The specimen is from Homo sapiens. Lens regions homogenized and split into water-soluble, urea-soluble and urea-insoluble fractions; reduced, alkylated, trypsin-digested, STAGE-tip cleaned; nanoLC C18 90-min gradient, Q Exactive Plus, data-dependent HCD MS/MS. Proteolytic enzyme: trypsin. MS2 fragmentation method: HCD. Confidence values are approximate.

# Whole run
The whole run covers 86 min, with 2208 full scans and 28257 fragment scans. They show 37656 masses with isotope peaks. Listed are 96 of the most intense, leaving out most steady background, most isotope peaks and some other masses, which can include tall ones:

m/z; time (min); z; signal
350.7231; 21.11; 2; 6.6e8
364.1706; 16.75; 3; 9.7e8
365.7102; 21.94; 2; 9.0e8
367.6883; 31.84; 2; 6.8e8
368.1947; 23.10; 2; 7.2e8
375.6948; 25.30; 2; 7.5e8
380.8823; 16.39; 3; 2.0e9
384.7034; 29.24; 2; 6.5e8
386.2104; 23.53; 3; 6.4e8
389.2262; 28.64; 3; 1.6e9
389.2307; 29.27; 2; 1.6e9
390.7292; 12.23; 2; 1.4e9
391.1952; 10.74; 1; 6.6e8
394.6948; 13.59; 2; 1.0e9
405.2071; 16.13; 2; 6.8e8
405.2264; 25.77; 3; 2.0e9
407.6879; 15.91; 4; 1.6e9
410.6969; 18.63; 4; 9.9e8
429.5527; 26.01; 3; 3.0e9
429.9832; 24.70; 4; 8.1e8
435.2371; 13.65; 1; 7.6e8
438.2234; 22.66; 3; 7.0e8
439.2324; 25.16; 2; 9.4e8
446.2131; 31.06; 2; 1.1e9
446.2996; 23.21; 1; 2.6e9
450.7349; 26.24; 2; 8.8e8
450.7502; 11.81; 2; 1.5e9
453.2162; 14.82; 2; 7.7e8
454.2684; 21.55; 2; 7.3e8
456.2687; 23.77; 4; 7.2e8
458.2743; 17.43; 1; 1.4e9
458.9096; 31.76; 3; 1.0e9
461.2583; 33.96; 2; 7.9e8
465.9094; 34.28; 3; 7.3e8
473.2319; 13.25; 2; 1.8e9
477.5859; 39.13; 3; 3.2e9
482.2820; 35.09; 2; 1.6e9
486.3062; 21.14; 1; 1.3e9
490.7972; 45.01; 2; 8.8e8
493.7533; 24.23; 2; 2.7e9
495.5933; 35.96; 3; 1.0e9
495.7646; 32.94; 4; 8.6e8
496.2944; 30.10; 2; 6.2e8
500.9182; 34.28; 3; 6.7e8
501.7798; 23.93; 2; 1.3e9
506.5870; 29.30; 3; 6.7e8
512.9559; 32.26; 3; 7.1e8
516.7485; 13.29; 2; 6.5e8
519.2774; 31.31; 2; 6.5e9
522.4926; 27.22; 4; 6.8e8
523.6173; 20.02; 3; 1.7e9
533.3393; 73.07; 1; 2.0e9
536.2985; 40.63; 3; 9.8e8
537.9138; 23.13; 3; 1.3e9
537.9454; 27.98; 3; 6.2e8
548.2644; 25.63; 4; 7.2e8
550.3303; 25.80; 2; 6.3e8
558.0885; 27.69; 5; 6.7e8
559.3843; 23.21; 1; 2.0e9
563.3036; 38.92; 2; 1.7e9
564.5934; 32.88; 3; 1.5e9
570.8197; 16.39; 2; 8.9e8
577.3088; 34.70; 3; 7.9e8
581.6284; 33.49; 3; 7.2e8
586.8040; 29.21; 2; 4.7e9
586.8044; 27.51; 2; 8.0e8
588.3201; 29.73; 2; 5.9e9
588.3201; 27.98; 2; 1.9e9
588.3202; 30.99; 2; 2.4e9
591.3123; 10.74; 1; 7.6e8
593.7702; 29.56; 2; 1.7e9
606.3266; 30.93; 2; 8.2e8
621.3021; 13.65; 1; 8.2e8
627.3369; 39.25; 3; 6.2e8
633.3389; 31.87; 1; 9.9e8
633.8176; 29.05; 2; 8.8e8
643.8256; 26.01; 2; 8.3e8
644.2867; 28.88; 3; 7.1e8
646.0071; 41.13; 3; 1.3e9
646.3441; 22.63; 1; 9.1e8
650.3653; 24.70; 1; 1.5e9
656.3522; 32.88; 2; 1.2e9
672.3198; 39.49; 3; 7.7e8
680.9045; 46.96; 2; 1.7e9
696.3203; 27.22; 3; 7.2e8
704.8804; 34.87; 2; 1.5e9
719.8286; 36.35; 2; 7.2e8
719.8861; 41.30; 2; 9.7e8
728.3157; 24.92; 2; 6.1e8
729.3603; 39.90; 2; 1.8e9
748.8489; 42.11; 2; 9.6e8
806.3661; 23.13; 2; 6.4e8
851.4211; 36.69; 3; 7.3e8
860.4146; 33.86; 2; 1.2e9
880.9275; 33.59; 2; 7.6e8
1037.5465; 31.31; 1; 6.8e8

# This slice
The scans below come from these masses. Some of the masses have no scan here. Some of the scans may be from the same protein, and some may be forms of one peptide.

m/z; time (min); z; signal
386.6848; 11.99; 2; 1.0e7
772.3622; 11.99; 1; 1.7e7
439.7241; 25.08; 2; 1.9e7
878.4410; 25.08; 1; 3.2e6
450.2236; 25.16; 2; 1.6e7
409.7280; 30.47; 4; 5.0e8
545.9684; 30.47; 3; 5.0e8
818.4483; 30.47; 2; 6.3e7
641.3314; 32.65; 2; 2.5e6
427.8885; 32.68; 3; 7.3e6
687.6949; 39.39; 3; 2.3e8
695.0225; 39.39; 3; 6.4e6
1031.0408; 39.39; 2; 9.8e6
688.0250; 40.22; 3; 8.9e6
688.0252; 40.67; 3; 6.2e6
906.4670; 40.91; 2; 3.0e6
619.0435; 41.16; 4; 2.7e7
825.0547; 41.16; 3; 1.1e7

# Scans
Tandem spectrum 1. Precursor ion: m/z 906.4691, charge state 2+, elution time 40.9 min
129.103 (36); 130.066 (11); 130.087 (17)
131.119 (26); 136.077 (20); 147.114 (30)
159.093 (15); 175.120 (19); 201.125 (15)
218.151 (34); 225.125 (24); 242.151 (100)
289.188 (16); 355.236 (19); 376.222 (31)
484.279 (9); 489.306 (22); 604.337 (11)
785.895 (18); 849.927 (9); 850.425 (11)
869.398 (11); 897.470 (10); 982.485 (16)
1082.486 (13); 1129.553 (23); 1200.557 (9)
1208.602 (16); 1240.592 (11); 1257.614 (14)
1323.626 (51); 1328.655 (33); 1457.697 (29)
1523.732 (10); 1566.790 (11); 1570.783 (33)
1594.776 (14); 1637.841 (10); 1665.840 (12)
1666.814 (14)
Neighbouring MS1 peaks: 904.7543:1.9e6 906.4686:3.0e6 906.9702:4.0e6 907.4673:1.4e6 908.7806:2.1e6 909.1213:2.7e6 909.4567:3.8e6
What it could be:
* LQLEAQFLQDDISAAK and a sodium ion in place of a proton (+21.982 Da), position not fixed by the fragments, 90%
From: Filensin (BFSP1, Q12934)
Peak identities:
y1	147.114
y2	218.151
y3	289.188
y4	376.222
y5	489.306
y6	604.337
y8	869.398
y9	982.485
y10	1129.553
y11	1257.614
y12	1328.655
y13	1457.697
y14	1570.783
y14 2+	785.895
y15 2+	849.927
b2	242.151
b3	355.236
b4	484.279
b10	1208.602
b11	1323.626
b13	1523.732
b14	1594.776
y1-H2O	129.103
y1-NH3	130.087
y2-NH3	201.125
y11-NH3	1240.592
b2-NH3	225.125
a14	1566.790
p-H2O 2+	897.470
y15 2+ isotope	850.425

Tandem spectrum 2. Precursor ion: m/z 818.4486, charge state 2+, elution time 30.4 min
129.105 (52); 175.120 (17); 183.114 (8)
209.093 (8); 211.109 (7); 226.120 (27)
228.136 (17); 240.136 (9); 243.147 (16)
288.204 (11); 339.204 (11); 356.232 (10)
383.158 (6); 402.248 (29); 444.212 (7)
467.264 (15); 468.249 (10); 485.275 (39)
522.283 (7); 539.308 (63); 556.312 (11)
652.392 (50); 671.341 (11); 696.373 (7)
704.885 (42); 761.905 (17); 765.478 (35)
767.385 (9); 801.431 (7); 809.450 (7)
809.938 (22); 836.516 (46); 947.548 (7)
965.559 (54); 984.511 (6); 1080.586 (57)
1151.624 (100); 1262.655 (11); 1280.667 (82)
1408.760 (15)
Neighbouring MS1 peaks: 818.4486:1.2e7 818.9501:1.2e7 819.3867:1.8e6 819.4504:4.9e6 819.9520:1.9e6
What it could be:
* LNKEADEALLHNLR, 99%
From: Filensin (BFSP1, Q12934)
Peak identities:
y1	175.120
y2	288.204
y3	402.248
y4	539.308
y5	652.392
y6	765.478
y7	836.516
y8	965.559
y9	1080.586
y10	1151.624
y11	1280.667
y12	1408.760
y12 2+	704.885
y13 2+	761.905
b2	228.136
b3	356.232
b4	485.275
b5	556.312
b6	671.341
b9	984.511
y4-NH3	522.283
y8-H2O	947.548
y11-H2O	1262.655
y12-NH3 2+	696.373
b2-NH3	211.109
b3-NH3	339.204
b4-H2O	467.264
b4-NH3	468.249
p-H2O 2+	809.450
p-NH3 2+	809.938
int. NK	243.147
int. KEAD	444.212

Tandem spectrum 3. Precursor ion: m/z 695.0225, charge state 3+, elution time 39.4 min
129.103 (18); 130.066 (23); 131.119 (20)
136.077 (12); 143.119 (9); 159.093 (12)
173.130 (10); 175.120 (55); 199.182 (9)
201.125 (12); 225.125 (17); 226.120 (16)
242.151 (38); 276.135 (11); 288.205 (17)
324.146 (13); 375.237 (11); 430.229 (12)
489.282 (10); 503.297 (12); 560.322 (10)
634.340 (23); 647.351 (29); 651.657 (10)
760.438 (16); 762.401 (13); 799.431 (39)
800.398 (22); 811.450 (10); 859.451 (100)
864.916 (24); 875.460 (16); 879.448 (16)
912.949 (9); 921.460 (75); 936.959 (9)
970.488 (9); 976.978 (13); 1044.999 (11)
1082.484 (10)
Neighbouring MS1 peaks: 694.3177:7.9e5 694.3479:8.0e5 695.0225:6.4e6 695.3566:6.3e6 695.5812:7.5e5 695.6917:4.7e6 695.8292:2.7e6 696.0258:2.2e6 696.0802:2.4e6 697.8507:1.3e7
Relative to scan 1, the neutral mass is about 271.12 Da heavier. Shared peaks include that scan's b2. Shifted by that mass: that scan's y2 to 489.282 (y4 here), y3 to 560.322 (y5 here), y4 to 647.351 (y6 here), y5 to 760.438 (y7 here), y6 to 875.460 (y8 here).
What it could be:
* LQLEAQFLQDDISAAKDR + a sodium ion in place of a proton (+21.982 Da) (site open), 90%
From: Filensin (BFSP1, Q12934)
Peak identities:
y1	175.120
y4	489.282
y5	560.322
y6	647.351
y7	760.438
y8	875.460
y14 2+	800.398
y15 2+	864.916
y16 2+	921.460
b2	242.151
y16-NH3 2+	912.949
y17-NH3 2+	976.978
b2-NH3	225.125
int. IS-CO	173.130
int. IS	201.125
int. QF	276.135

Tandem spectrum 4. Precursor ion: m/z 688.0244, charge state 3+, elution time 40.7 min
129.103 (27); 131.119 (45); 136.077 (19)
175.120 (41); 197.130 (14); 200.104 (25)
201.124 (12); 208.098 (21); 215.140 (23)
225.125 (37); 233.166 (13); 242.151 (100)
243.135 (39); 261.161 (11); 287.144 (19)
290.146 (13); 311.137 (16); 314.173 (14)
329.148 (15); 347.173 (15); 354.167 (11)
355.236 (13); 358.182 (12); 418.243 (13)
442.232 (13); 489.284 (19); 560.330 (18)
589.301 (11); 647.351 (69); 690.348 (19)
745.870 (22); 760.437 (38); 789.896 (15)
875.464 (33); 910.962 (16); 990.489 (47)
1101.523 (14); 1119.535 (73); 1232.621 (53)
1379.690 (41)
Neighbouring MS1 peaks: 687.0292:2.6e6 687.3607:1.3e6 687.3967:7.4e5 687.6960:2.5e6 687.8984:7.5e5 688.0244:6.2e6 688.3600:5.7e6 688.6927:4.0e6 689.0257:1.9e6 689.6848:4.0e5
Relative to scan 3, the neutral mass is about 20.99 Da lighter. The peaks in common include scan 3's b2, y1, y4, y6, y7 and y8. Shifted by that mass, divided by the ion's charge: scan 3's y14 2+ to 789.896, y16 2+ to 910.962.
What it could be:
* LQLEAQFLQ[Deamidated]DDISAAKDR, 99%
From: Filensin (BFSP1, Q12934)
Peak identities:
y1	175.120
y2	290.146
y3	418.243
y4	489.284
y6	647.351
y7	760.437
y8	875.464
y9	990.489
y10	1119.535
y11	1232.621
y12	1379.690
y12 2+	690.348
y14 2+	789.896
y16 2+	910.962
b2	242.151
b3	355.236
y10-H2O	1101.523
y13-NH3 2+	745.870
b2-NH3	225.125
int. AQ	200.104
int. IS	201.124
int. LE-CO	215.140
int. FL-CO	233.166
int. LE	243.135
int. FL	261.161
int. EAQ-H2O	311.137
int. LEA	314.173
int. EAQ	329.148
int. AQF	347.173
int. QLEA	442.232

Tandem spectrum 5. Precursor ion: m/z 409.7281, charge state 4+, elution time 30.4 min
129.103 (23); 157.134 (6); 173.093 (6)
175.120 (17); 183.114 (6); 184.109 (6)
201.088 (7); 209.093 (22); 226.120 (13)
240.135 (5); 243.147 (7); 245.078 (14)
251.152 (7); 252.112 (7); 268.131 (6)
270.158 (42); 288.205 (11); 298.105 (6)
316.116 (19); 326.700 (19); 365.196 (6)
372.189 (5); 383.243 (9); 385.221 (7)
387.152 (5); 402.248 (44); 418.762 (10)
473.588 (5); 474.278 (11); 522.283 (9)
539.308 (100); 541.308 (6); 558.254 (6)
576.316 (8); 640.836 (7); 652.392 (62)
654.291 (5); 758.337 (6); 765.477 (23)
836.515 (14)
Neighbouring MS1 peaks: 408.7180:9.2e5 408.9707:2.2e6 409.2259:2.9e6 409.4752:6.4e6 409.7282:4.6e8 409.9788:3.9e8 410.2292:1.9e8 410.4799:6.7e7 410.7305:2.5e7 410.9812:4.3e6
The same neutral mass as scan 2, at another charge and at about the same time. Shared peaks include that scan's y1, y2, y3, y4, y5, y6 and y7.
What it could be:
* LNKEADEALLHNLR, 99%
From: Filensin (BFSP1, Q12934)
Peak identities:
y1	175.120
y2	288.205
y3	402.248
y4	539.308
y4 2+	270.158
y5	652.392
y5 2+	326.700
y6	765.477
y6 2+	383.243
y7	836.515
y7 2+	418.762
y10 2+	576.316
y11 2+	640.836
y3-NH3	385.221
y4-NH3	522.283
y8-H2O 2+	474.278
int. EA-CO	173.093
int. EA	201.088
int. NK	243.147
int. DE	245.078
int. LH	251.152
int. HN	252.112
int. EAD-H2O	298.105
int. EAD	316.116
int. LHN	365.196
int. NKE	372.189
int. ADEA	387.152

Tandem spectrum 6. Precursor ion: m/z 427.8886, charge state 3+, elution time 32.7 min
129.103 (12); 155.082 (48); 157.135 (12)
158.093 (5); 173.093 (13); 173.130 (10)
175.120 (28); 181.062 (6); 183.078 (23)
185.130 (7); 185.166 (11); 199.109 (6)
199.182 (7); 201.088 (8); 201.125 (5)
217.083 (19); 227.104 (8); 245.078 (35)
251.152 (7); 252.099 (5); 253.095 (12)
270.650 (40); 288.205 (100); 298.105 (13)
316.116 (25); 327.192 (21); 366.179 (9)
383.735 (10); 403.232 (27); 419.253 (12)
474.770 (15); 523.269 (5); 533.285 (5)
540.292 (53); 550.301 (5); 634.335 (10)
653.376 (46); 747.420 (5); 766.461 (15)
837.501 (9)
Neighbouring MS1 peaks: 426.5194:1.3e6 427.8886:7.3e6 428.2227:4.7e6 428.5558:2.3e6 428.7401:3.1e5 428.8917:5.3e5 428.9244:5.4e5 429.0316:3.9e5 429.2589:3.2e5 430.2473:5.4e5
What it could be:
* EADEALLHN[Deamidated]LR, 99%
From: Filensin (BFSP1, Q12934)
Peak identities:
y1	175.120
y2	288.205
y3	403.232
y4	540.292
y4 2+	270.650
y5	653.376
y5 2+	327.192
y6	766.461
y6 2+	383.735
y7	837.501
y7 2+	419.253
b2	201.088
b3	316.116
y1-NH3	158.093
y4-NH3	523.269
y8-H2O 2+	474.770
b2-H2O	183.078
b3-H2O	298.105
a2	173.093
int. AL-CO	157.135
int. AL	185.130
int. DE-CO	217.083
int. DE	245.078
int. LH	251.152
int. HN[Deamidated]	253.095
int. LHN[Deamidated]	366.179

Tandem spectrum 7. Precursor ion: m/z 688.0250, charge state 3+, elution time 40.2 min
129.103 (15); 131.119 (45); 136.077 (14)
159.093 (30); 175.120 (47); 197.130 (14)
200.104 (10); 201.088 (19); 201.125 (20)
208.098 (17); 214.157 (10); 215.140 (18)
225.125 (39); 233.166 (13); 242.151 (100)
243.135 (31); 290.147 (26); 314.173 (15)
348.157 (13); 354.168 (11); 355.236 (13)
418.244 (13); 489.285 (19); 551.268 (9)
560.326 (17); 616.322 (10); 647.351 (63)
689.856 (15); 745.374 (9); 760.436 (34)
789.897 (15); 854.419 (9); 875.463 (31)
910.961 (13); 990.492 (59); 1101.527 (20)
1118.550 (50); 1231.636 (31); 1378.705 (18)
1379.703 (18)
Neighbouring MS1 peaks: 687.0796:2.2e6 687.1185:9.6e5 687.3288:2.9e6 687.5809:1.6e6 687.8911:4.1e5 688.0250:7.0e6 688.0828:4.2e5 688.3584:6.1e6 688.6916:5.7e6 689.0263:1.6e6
The same precursor as scan 4 and at about the same time. A modification may sit on another residue here, which would move the fragments between the two sites. The peaks in common include that scan's y3, y4, y6, y7, y8, y9, y14 2+ and y16 2+.
What it could be:
* LQLEAQ[Deamidated]FLQDDISAAKDR, 95%
From: Filensin (BFSP1, Q12934)
Peak identities:
y1	175.120
y2	290.147
y3	418.244
y4	489.285
y6	647.351
y7	760.436
y8	875.463
y9	990.492
y10	1118.550
y11	1231.636
y11 2+	616.322
y12	1378.705
y12 2+	689.856
y14 2+	789.897
y15 2+	854.419
y16 2+	910.961
b2	242.151
b3	355.236
y10-NH3	1101.527
y10-NH3 2+	551.268
y13-H2O 2+	745.374
b2-NH3	225.125
a2	214.157
int. EA	201.088
int. IS	201.125
int. LE-CO	215.140
int. LE	243.135
int. LEA	314.173
int. AQ[Deamidated]F	348.157
y12 isotope	1379.703

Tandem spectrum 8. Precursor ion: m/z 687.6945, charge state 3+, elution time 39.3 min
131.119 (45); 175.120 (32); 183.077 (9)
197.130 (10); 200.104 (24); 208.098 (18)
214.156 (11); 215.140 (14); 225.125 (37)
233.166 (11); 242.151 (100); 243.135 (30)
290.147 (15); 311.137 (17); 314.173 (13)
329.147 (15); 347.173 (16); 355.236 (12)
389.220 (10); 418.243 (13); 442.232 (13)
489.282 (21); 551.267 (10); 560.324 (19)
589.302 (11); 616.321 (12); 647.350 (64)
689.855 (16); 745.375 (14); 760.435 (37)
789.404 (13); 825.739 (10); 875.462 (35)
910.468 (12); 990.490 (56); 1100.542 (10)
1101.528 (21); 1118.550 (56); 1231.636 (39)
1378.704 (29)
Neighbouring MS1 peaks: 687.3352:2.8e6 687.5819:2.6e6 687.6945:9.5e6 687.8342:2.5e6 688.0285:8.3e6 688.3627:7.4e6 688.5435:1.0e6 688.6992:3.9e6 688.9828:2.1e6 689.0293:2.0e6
Against scan 4, this peptide measures about 0.99 Da lighter. Shared peaks include scan 4's y1, y2, y3, y4, y6, y7, y8 and y9. Shifted by that mass, divided by the ion's charge: scan 4's y10 to 1118.550, y11 to 1231.636, y12 to 1378.704, y12 2+ to 689.855, y14 2+ to 789.404.
What it could be:
* LQLEAQFLQDDISAAKDR, 99%
From: Filensin (BFSP1, Q12934)
Peak identities:
y1	175.120
y2	290.147
y3	418.243
y4	489.282
y5	560.324
y6	647.350
y7	760.435
y8	875.462
y9	990.490
y10	1118.550
y11	1231.636
y11 2+	616.321
y12	1378.704
y12 2+	689.855
y14 2+	789.404
y16 2+	910.468
b2	242.151
b3	355.236
y10-H2O	1100.542
y10-NH3	1101.528
y10-NH3 2+	551.267
y13-NH3 2+	745.375
b2-NH3	225.125
a2	214.156
int. AQ	200.104
int. LE-CO	215.140
int. LE	243.135
int. EAQ-H2O	311.137
int. LEA	314.173
int. EAQ	329.147
int. AQF	347.173
int. QFL	389.220
int. QLEA	442.232

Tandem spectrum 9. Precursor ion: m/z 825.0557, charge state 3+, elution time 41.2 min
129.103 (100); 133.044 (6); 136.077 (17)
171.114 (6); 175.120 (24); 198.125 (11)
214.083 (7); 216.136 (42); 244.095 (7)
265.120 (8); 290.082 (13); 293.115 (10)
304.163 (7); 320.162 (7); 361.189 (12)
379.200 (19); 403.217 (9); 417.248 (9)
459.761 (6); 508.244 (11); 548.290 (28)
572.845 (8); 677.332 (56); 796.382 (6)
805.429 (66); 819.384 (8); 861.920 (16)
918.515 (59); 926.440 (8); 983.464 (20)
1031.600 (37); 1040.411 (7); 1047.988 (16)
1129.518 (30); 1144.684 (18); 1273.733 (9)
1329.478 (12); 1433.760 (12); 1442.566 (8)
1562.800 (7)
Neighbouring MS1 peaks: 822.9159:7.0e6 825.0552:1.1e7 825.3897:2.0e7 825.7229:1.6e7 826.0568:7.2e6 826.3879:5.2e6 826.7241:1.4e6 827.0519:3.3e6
What it could be:
* SKYENEC[Carbamidomethyl]EC[Carbamidomethyl]Q[Deamidated]LLLKEMLER, 99%
From: Filensin (BFSP1, Q12934)
Peak identities:
y1	175.120
y2	304.163
y3	417.248
y4	548.290
y5	677.332
y6	805.429
y6 2+	403.217
y7	918.515
y7 2+	459.761
y8	1031.600
y9	1144.684
y9 2+	572.845
y10	1273.733
y11	1433.760
y12	1562.800
y13 2+	861.920
y14 2+	926.440
y15 2+	983.464
y16 2+	1047.988
y17 2+	1129.518
b2	216.136
b3	379.200
b4	508.244
b8	1040.411
b10	1329.478
b11	1442.566
b2-H2O	198.125
b3-H2O	361.189
p-NH3 3+	819.384
int. EN	244.095
int. YE-CO	265.120
int. EC[Carbamidomethyl]	290.082
int. YE	293.115
imm(C(cam))	133.044
imm(Y)	136.077

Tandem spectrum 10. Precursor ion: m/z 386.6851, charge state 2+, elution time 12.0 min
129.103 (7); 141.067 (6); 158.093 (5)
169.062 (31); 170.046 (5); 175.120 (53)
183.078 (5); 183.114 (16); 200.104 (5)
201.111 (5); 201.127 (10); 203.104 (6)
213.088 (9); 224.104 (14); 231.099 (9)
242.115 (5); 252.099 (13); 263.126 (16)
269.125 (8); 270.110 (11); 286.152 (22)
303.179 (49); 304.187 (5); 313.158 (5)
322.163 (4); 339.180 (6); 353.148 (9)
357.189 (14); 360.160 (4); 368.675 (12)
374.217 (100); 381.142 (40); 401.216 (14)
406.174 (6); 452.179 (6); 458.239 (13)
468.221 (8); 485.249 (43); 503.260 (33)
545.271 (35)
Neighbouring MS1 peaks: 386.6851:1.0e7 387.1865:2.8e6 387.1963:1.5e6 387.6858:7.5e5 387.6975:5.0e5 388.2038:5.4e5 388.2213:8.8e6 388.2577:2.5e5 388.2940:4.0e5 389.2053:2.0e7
What it could be:
* [Gln->pyro-Glu]-QGTEAQR, 99%
From: Filensin (BFSP1, Q12934)
Peak identities:
y1	175.120
y2	303.179
y3	374.217
y4	503.260
b2	169.062
b3	270.110
y1-NH3	158.093
y2-NH3	286.152
y3-NH3	357.189
y4-H2O	485.249
y6-H2O 2+	322.163
b3-H2O	252.099
b4-H2O	381.142
b5-H2O	452.179
a2	141.067
a3	242.115
int. AQ	200.104
int. TE-CO	203.104
int. TE-H2O	213.088
int. TE	231.099

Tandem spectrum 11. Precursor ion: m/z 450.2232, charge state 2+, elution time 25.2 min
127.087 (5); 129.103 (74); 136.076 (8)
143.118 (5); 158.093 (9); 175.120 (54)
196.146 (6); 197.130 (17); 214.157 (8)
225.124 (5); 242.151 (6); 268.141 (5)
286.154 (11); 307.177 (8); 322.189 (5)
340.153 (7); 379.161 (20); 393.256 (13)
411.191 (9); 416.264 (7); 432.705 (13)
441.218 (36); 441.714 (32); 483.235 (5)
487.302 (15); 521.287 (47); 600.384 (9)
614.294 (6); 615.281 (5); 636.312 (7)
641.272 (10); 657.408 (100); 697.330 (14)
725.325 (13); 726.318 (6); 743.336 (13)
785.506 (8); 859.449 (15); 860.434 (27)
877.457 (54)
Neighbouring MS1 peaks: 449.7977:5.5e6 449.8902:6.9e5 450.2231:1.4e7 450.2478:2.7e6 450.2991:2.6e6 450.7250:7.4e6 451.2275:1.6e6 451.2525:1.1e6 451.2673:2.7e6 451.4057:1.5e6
What it could be:
* QLDAFQR, carrying a sodium ion in place of a proton (+21.982 Da) at an undetermined site, 80%
From: Filensin (BFSP1, Q12934), if the peptide is right
Peak identities:
y1	175.120
y4	521.287
b2	242.151
b3	379.161
b6	725.325
y1-NH3	158.093
y2-NH3	286.154
y5-NH3	641.272
b2-NH3	225.124
a2	214.157
a6	697.330
p-H2O 2+	441.218
p-NH3 2+	441.714

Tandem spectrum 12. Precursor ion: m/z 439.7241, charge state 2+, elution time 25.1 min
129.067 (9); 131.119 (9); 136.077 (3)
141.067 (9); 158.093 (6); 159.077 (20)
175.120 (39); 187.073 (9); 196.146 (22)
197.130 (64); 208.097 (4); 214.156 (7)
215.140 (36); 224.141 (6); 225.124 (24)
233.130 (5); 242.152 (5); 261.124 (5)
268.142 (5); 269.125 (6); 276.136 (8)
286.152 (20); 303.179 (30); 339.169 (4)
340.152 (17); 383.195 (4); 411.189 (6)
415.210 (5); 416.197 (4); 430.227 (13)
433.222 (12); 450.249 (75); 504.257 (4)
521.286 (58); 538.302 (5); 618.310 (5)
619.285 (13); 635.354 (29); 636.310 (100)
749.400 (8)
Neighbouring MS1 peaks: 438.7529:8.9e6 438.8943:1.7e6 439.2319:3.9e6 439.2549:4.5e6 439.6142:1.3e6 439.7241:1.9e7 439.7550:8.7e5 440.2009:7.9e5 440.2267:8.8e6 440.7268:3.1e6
What it could be:
* Q[Deamidated]LDAFQR, 95%
* QLDAFQR isolated at M+1, 5%
From: Filensin (BFSP1, Q12934)
Peak identities, assuming the first:
y1	175.120
y2	303.179
y3	450.249
y4	521.286
y5	636.310
y6	749.400
y1-NH3	158.093
y2-NH3	286.152
y3-NH3	433.222
y4-NH3	504.257
y5-NH3	619.285
b2-H2O	225.124
b3-H2O	340.152
b4-H2O	411.189
a2	215.140
int. DA-CO	159.077
int. DA	187.073
int. FQ	276.136

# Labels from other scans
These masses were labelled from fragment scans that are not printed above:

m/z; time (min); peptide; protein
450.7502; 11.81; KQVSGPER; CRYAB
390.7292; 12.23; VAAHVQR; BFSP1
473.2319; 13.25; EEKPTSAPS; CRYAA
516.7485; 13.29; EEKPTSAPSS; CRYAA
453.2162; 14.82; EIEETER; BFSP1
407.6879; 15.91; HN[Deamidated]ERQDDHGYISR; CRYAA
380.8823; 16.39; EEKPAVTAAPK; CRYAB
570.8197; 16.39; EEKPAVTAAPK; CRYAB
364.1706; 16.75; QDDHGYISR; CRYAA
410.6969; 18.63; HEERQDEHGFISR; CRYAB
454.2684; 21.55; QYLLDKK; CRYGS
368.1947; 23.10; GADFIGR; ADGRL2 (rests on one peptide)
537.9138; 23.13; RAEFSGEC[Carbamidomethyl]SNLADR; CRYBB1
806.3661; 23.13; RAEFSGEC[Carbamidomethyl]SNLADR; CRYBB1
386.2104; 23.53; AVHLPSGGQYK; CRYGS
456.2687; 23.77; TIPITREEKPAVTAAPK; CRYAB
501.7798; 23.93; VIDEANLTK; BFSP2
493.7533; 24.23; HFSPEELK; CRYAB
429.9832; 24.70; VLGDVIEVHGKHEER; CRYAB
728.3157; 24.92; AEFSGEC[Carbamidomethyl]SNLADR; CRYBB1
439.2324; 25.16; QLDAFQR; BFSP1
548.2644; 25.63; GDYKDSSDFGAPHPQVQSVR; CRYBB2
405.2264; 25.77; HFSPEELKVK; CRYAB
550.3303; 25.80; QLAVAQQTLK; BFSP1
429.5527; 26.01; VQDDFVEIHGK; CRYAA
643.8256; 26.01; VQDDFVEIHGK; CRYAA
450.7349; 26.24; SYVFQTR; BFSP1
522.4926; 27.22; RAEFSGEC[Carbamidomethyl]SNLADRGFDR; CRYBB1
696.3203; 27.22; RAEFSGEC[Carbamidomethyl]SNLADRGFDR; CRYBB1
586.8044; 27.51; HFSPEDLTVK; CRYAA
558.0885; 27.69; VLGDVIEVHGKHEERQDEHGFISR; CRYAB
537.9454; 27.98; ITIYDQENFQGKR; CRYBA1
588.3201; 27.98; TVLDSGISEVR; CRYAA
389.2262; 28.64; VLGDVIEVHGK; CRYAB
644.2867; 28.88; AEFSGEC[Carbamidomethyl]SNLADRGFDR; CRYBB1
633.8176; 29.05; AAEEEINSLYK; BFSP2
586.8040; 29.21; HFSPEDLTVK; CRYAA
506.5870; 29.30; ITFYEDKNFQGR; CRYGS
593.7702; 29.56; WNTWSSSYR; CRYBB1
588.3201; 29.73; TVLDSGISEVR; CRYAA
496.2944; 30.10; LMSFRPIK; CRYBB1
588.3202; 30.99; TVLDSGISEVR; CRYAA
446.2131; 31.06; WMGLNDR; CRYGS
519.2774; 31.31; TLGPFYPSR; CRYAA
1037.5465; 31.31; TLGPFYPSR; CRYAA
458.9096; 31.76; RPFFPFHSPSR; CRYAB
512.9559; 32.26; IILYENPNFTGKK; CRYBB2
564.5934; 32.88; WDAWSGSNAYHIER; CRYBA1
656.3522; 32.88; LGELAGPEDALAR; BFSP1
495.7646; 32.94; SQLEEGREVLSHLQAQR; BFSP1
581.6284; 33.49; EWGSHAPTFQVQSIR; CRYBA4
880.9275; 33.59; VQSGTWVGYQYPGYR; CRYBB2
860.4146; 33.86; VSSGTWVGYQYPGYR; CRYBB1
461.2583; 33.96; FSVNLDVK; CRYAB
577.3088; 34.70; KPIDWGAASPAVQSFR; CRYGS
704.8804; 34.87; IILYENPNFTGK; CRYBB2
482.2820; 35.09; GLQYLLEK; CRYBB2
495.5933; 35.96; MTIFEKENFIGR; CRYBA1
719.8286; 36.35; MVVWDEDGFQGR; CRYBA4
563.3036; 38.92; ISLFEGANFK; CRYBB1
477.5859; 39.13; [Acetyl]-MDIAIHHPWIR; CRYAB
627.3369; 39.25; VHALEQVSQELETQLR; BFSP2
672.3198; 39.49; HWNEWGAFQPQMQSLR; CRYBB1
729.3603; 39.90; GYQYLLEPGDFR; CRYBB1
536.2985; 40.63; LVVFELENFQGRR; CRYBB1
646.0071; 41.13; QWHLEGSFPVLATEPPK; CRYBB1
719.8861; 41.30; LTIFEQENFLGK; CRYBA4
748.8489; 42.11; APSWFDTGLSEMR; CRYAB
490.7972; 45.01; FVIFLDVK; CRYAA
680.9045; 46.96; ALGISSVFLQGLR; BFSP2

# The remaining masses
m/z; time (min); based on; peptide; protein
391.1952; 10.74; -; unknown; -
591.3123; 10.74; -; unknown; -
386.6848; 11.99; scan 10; [Gln->pyro-Glu]-QGTEAQR; BFSP1
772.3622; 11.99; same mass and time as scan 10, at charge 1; [Gln->pyro-Glu]-QGTEAQR; BFSP1
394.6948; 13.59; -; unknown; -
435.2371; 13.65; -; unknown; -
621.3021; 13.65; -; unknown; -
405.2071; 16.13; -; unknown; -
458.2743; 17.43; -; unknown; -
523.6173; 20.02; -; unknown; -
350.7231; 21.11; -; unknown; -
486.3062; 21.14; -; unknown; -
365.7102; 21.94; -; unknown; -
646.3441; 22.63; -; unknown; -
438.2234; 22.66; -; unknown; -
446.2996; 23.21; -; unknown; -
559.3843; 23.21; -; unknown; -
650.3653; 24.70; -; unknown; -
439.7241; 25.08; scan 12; Q[Deamidated]LDAFQR; BFSP1
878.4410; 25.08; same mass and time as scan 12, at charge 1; Q[Deamidated]LDAFQR; BFSP1
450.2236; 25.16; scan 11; QLDAFQR and a sodium ion in place of a proton (+21.982 Da), position not fixed by the fragments (uncertain); BFSP1, if the peptide is right
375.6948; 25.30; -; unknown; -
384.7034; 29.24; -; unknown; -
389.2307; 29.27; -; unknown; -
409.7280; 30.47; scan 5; LNKEADEALLHNLR; BFSP1
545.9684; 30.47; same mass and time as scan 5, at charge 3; LNKEADEALLHNLR; BFSP1
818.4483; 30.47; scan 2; LNKEADEALLHNLR; BFSP1
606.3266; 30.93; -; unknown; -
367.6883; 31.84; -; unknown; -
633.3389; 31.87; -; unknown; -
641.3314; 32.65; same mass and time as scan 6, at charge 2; EADEALLHN[Deamidated]LR; BFSP1
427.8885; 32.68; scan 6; EADEALLHN[Deamidated]LR; BFSP1
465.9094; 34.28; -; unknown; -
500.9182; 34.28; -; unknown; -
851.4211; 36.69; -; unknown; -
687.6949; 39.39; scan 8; LQLEAQFLQDDISAAKDR; BFSP1
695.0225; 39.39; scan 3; LQLEAQFLQDDISAAKDR + a sodium ion in place of a proton (+21.982 Da) (site open); BFSP1
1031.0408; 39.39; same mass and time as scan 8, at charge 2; LQLEAQFLQDDISAAKDR; BFSP1
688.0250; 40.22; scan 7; LQLEAQ[Deamidated]FLQDDISAAKDR; BFSP1
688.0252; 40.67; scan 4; LQLEAQFLQ[Deamidated]DDISAAKDR; BFSP1
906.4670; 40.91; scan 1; LQLEAQFLQDDISAAK plus a sodium ion in place of a proton (+21.982 Da), site not determined; BFSP1
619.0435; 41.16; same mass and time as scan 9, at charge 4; SKYENEC[Carbamidomethyl]EC[Carbamidomethyl]Q[Deamidated]LLLKEMLER; BFSP1
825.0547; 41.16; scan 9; SKYENEC[Carbamidomethyl]EC[Carbamidomethyl]Q[Deamidated]LLLKEMLER; BFSP1
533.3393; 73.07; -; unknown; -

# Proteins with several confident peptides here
- Scans 1, 2, 3, 4, 5, 6, 7, 8, 9, 10 and 12: 7 peptides of Filensin (BFSP1, Q12934). These scans cover residues 71-77, 112-118 and 125-175 of its 665 residues. Scan 11 may belong here too.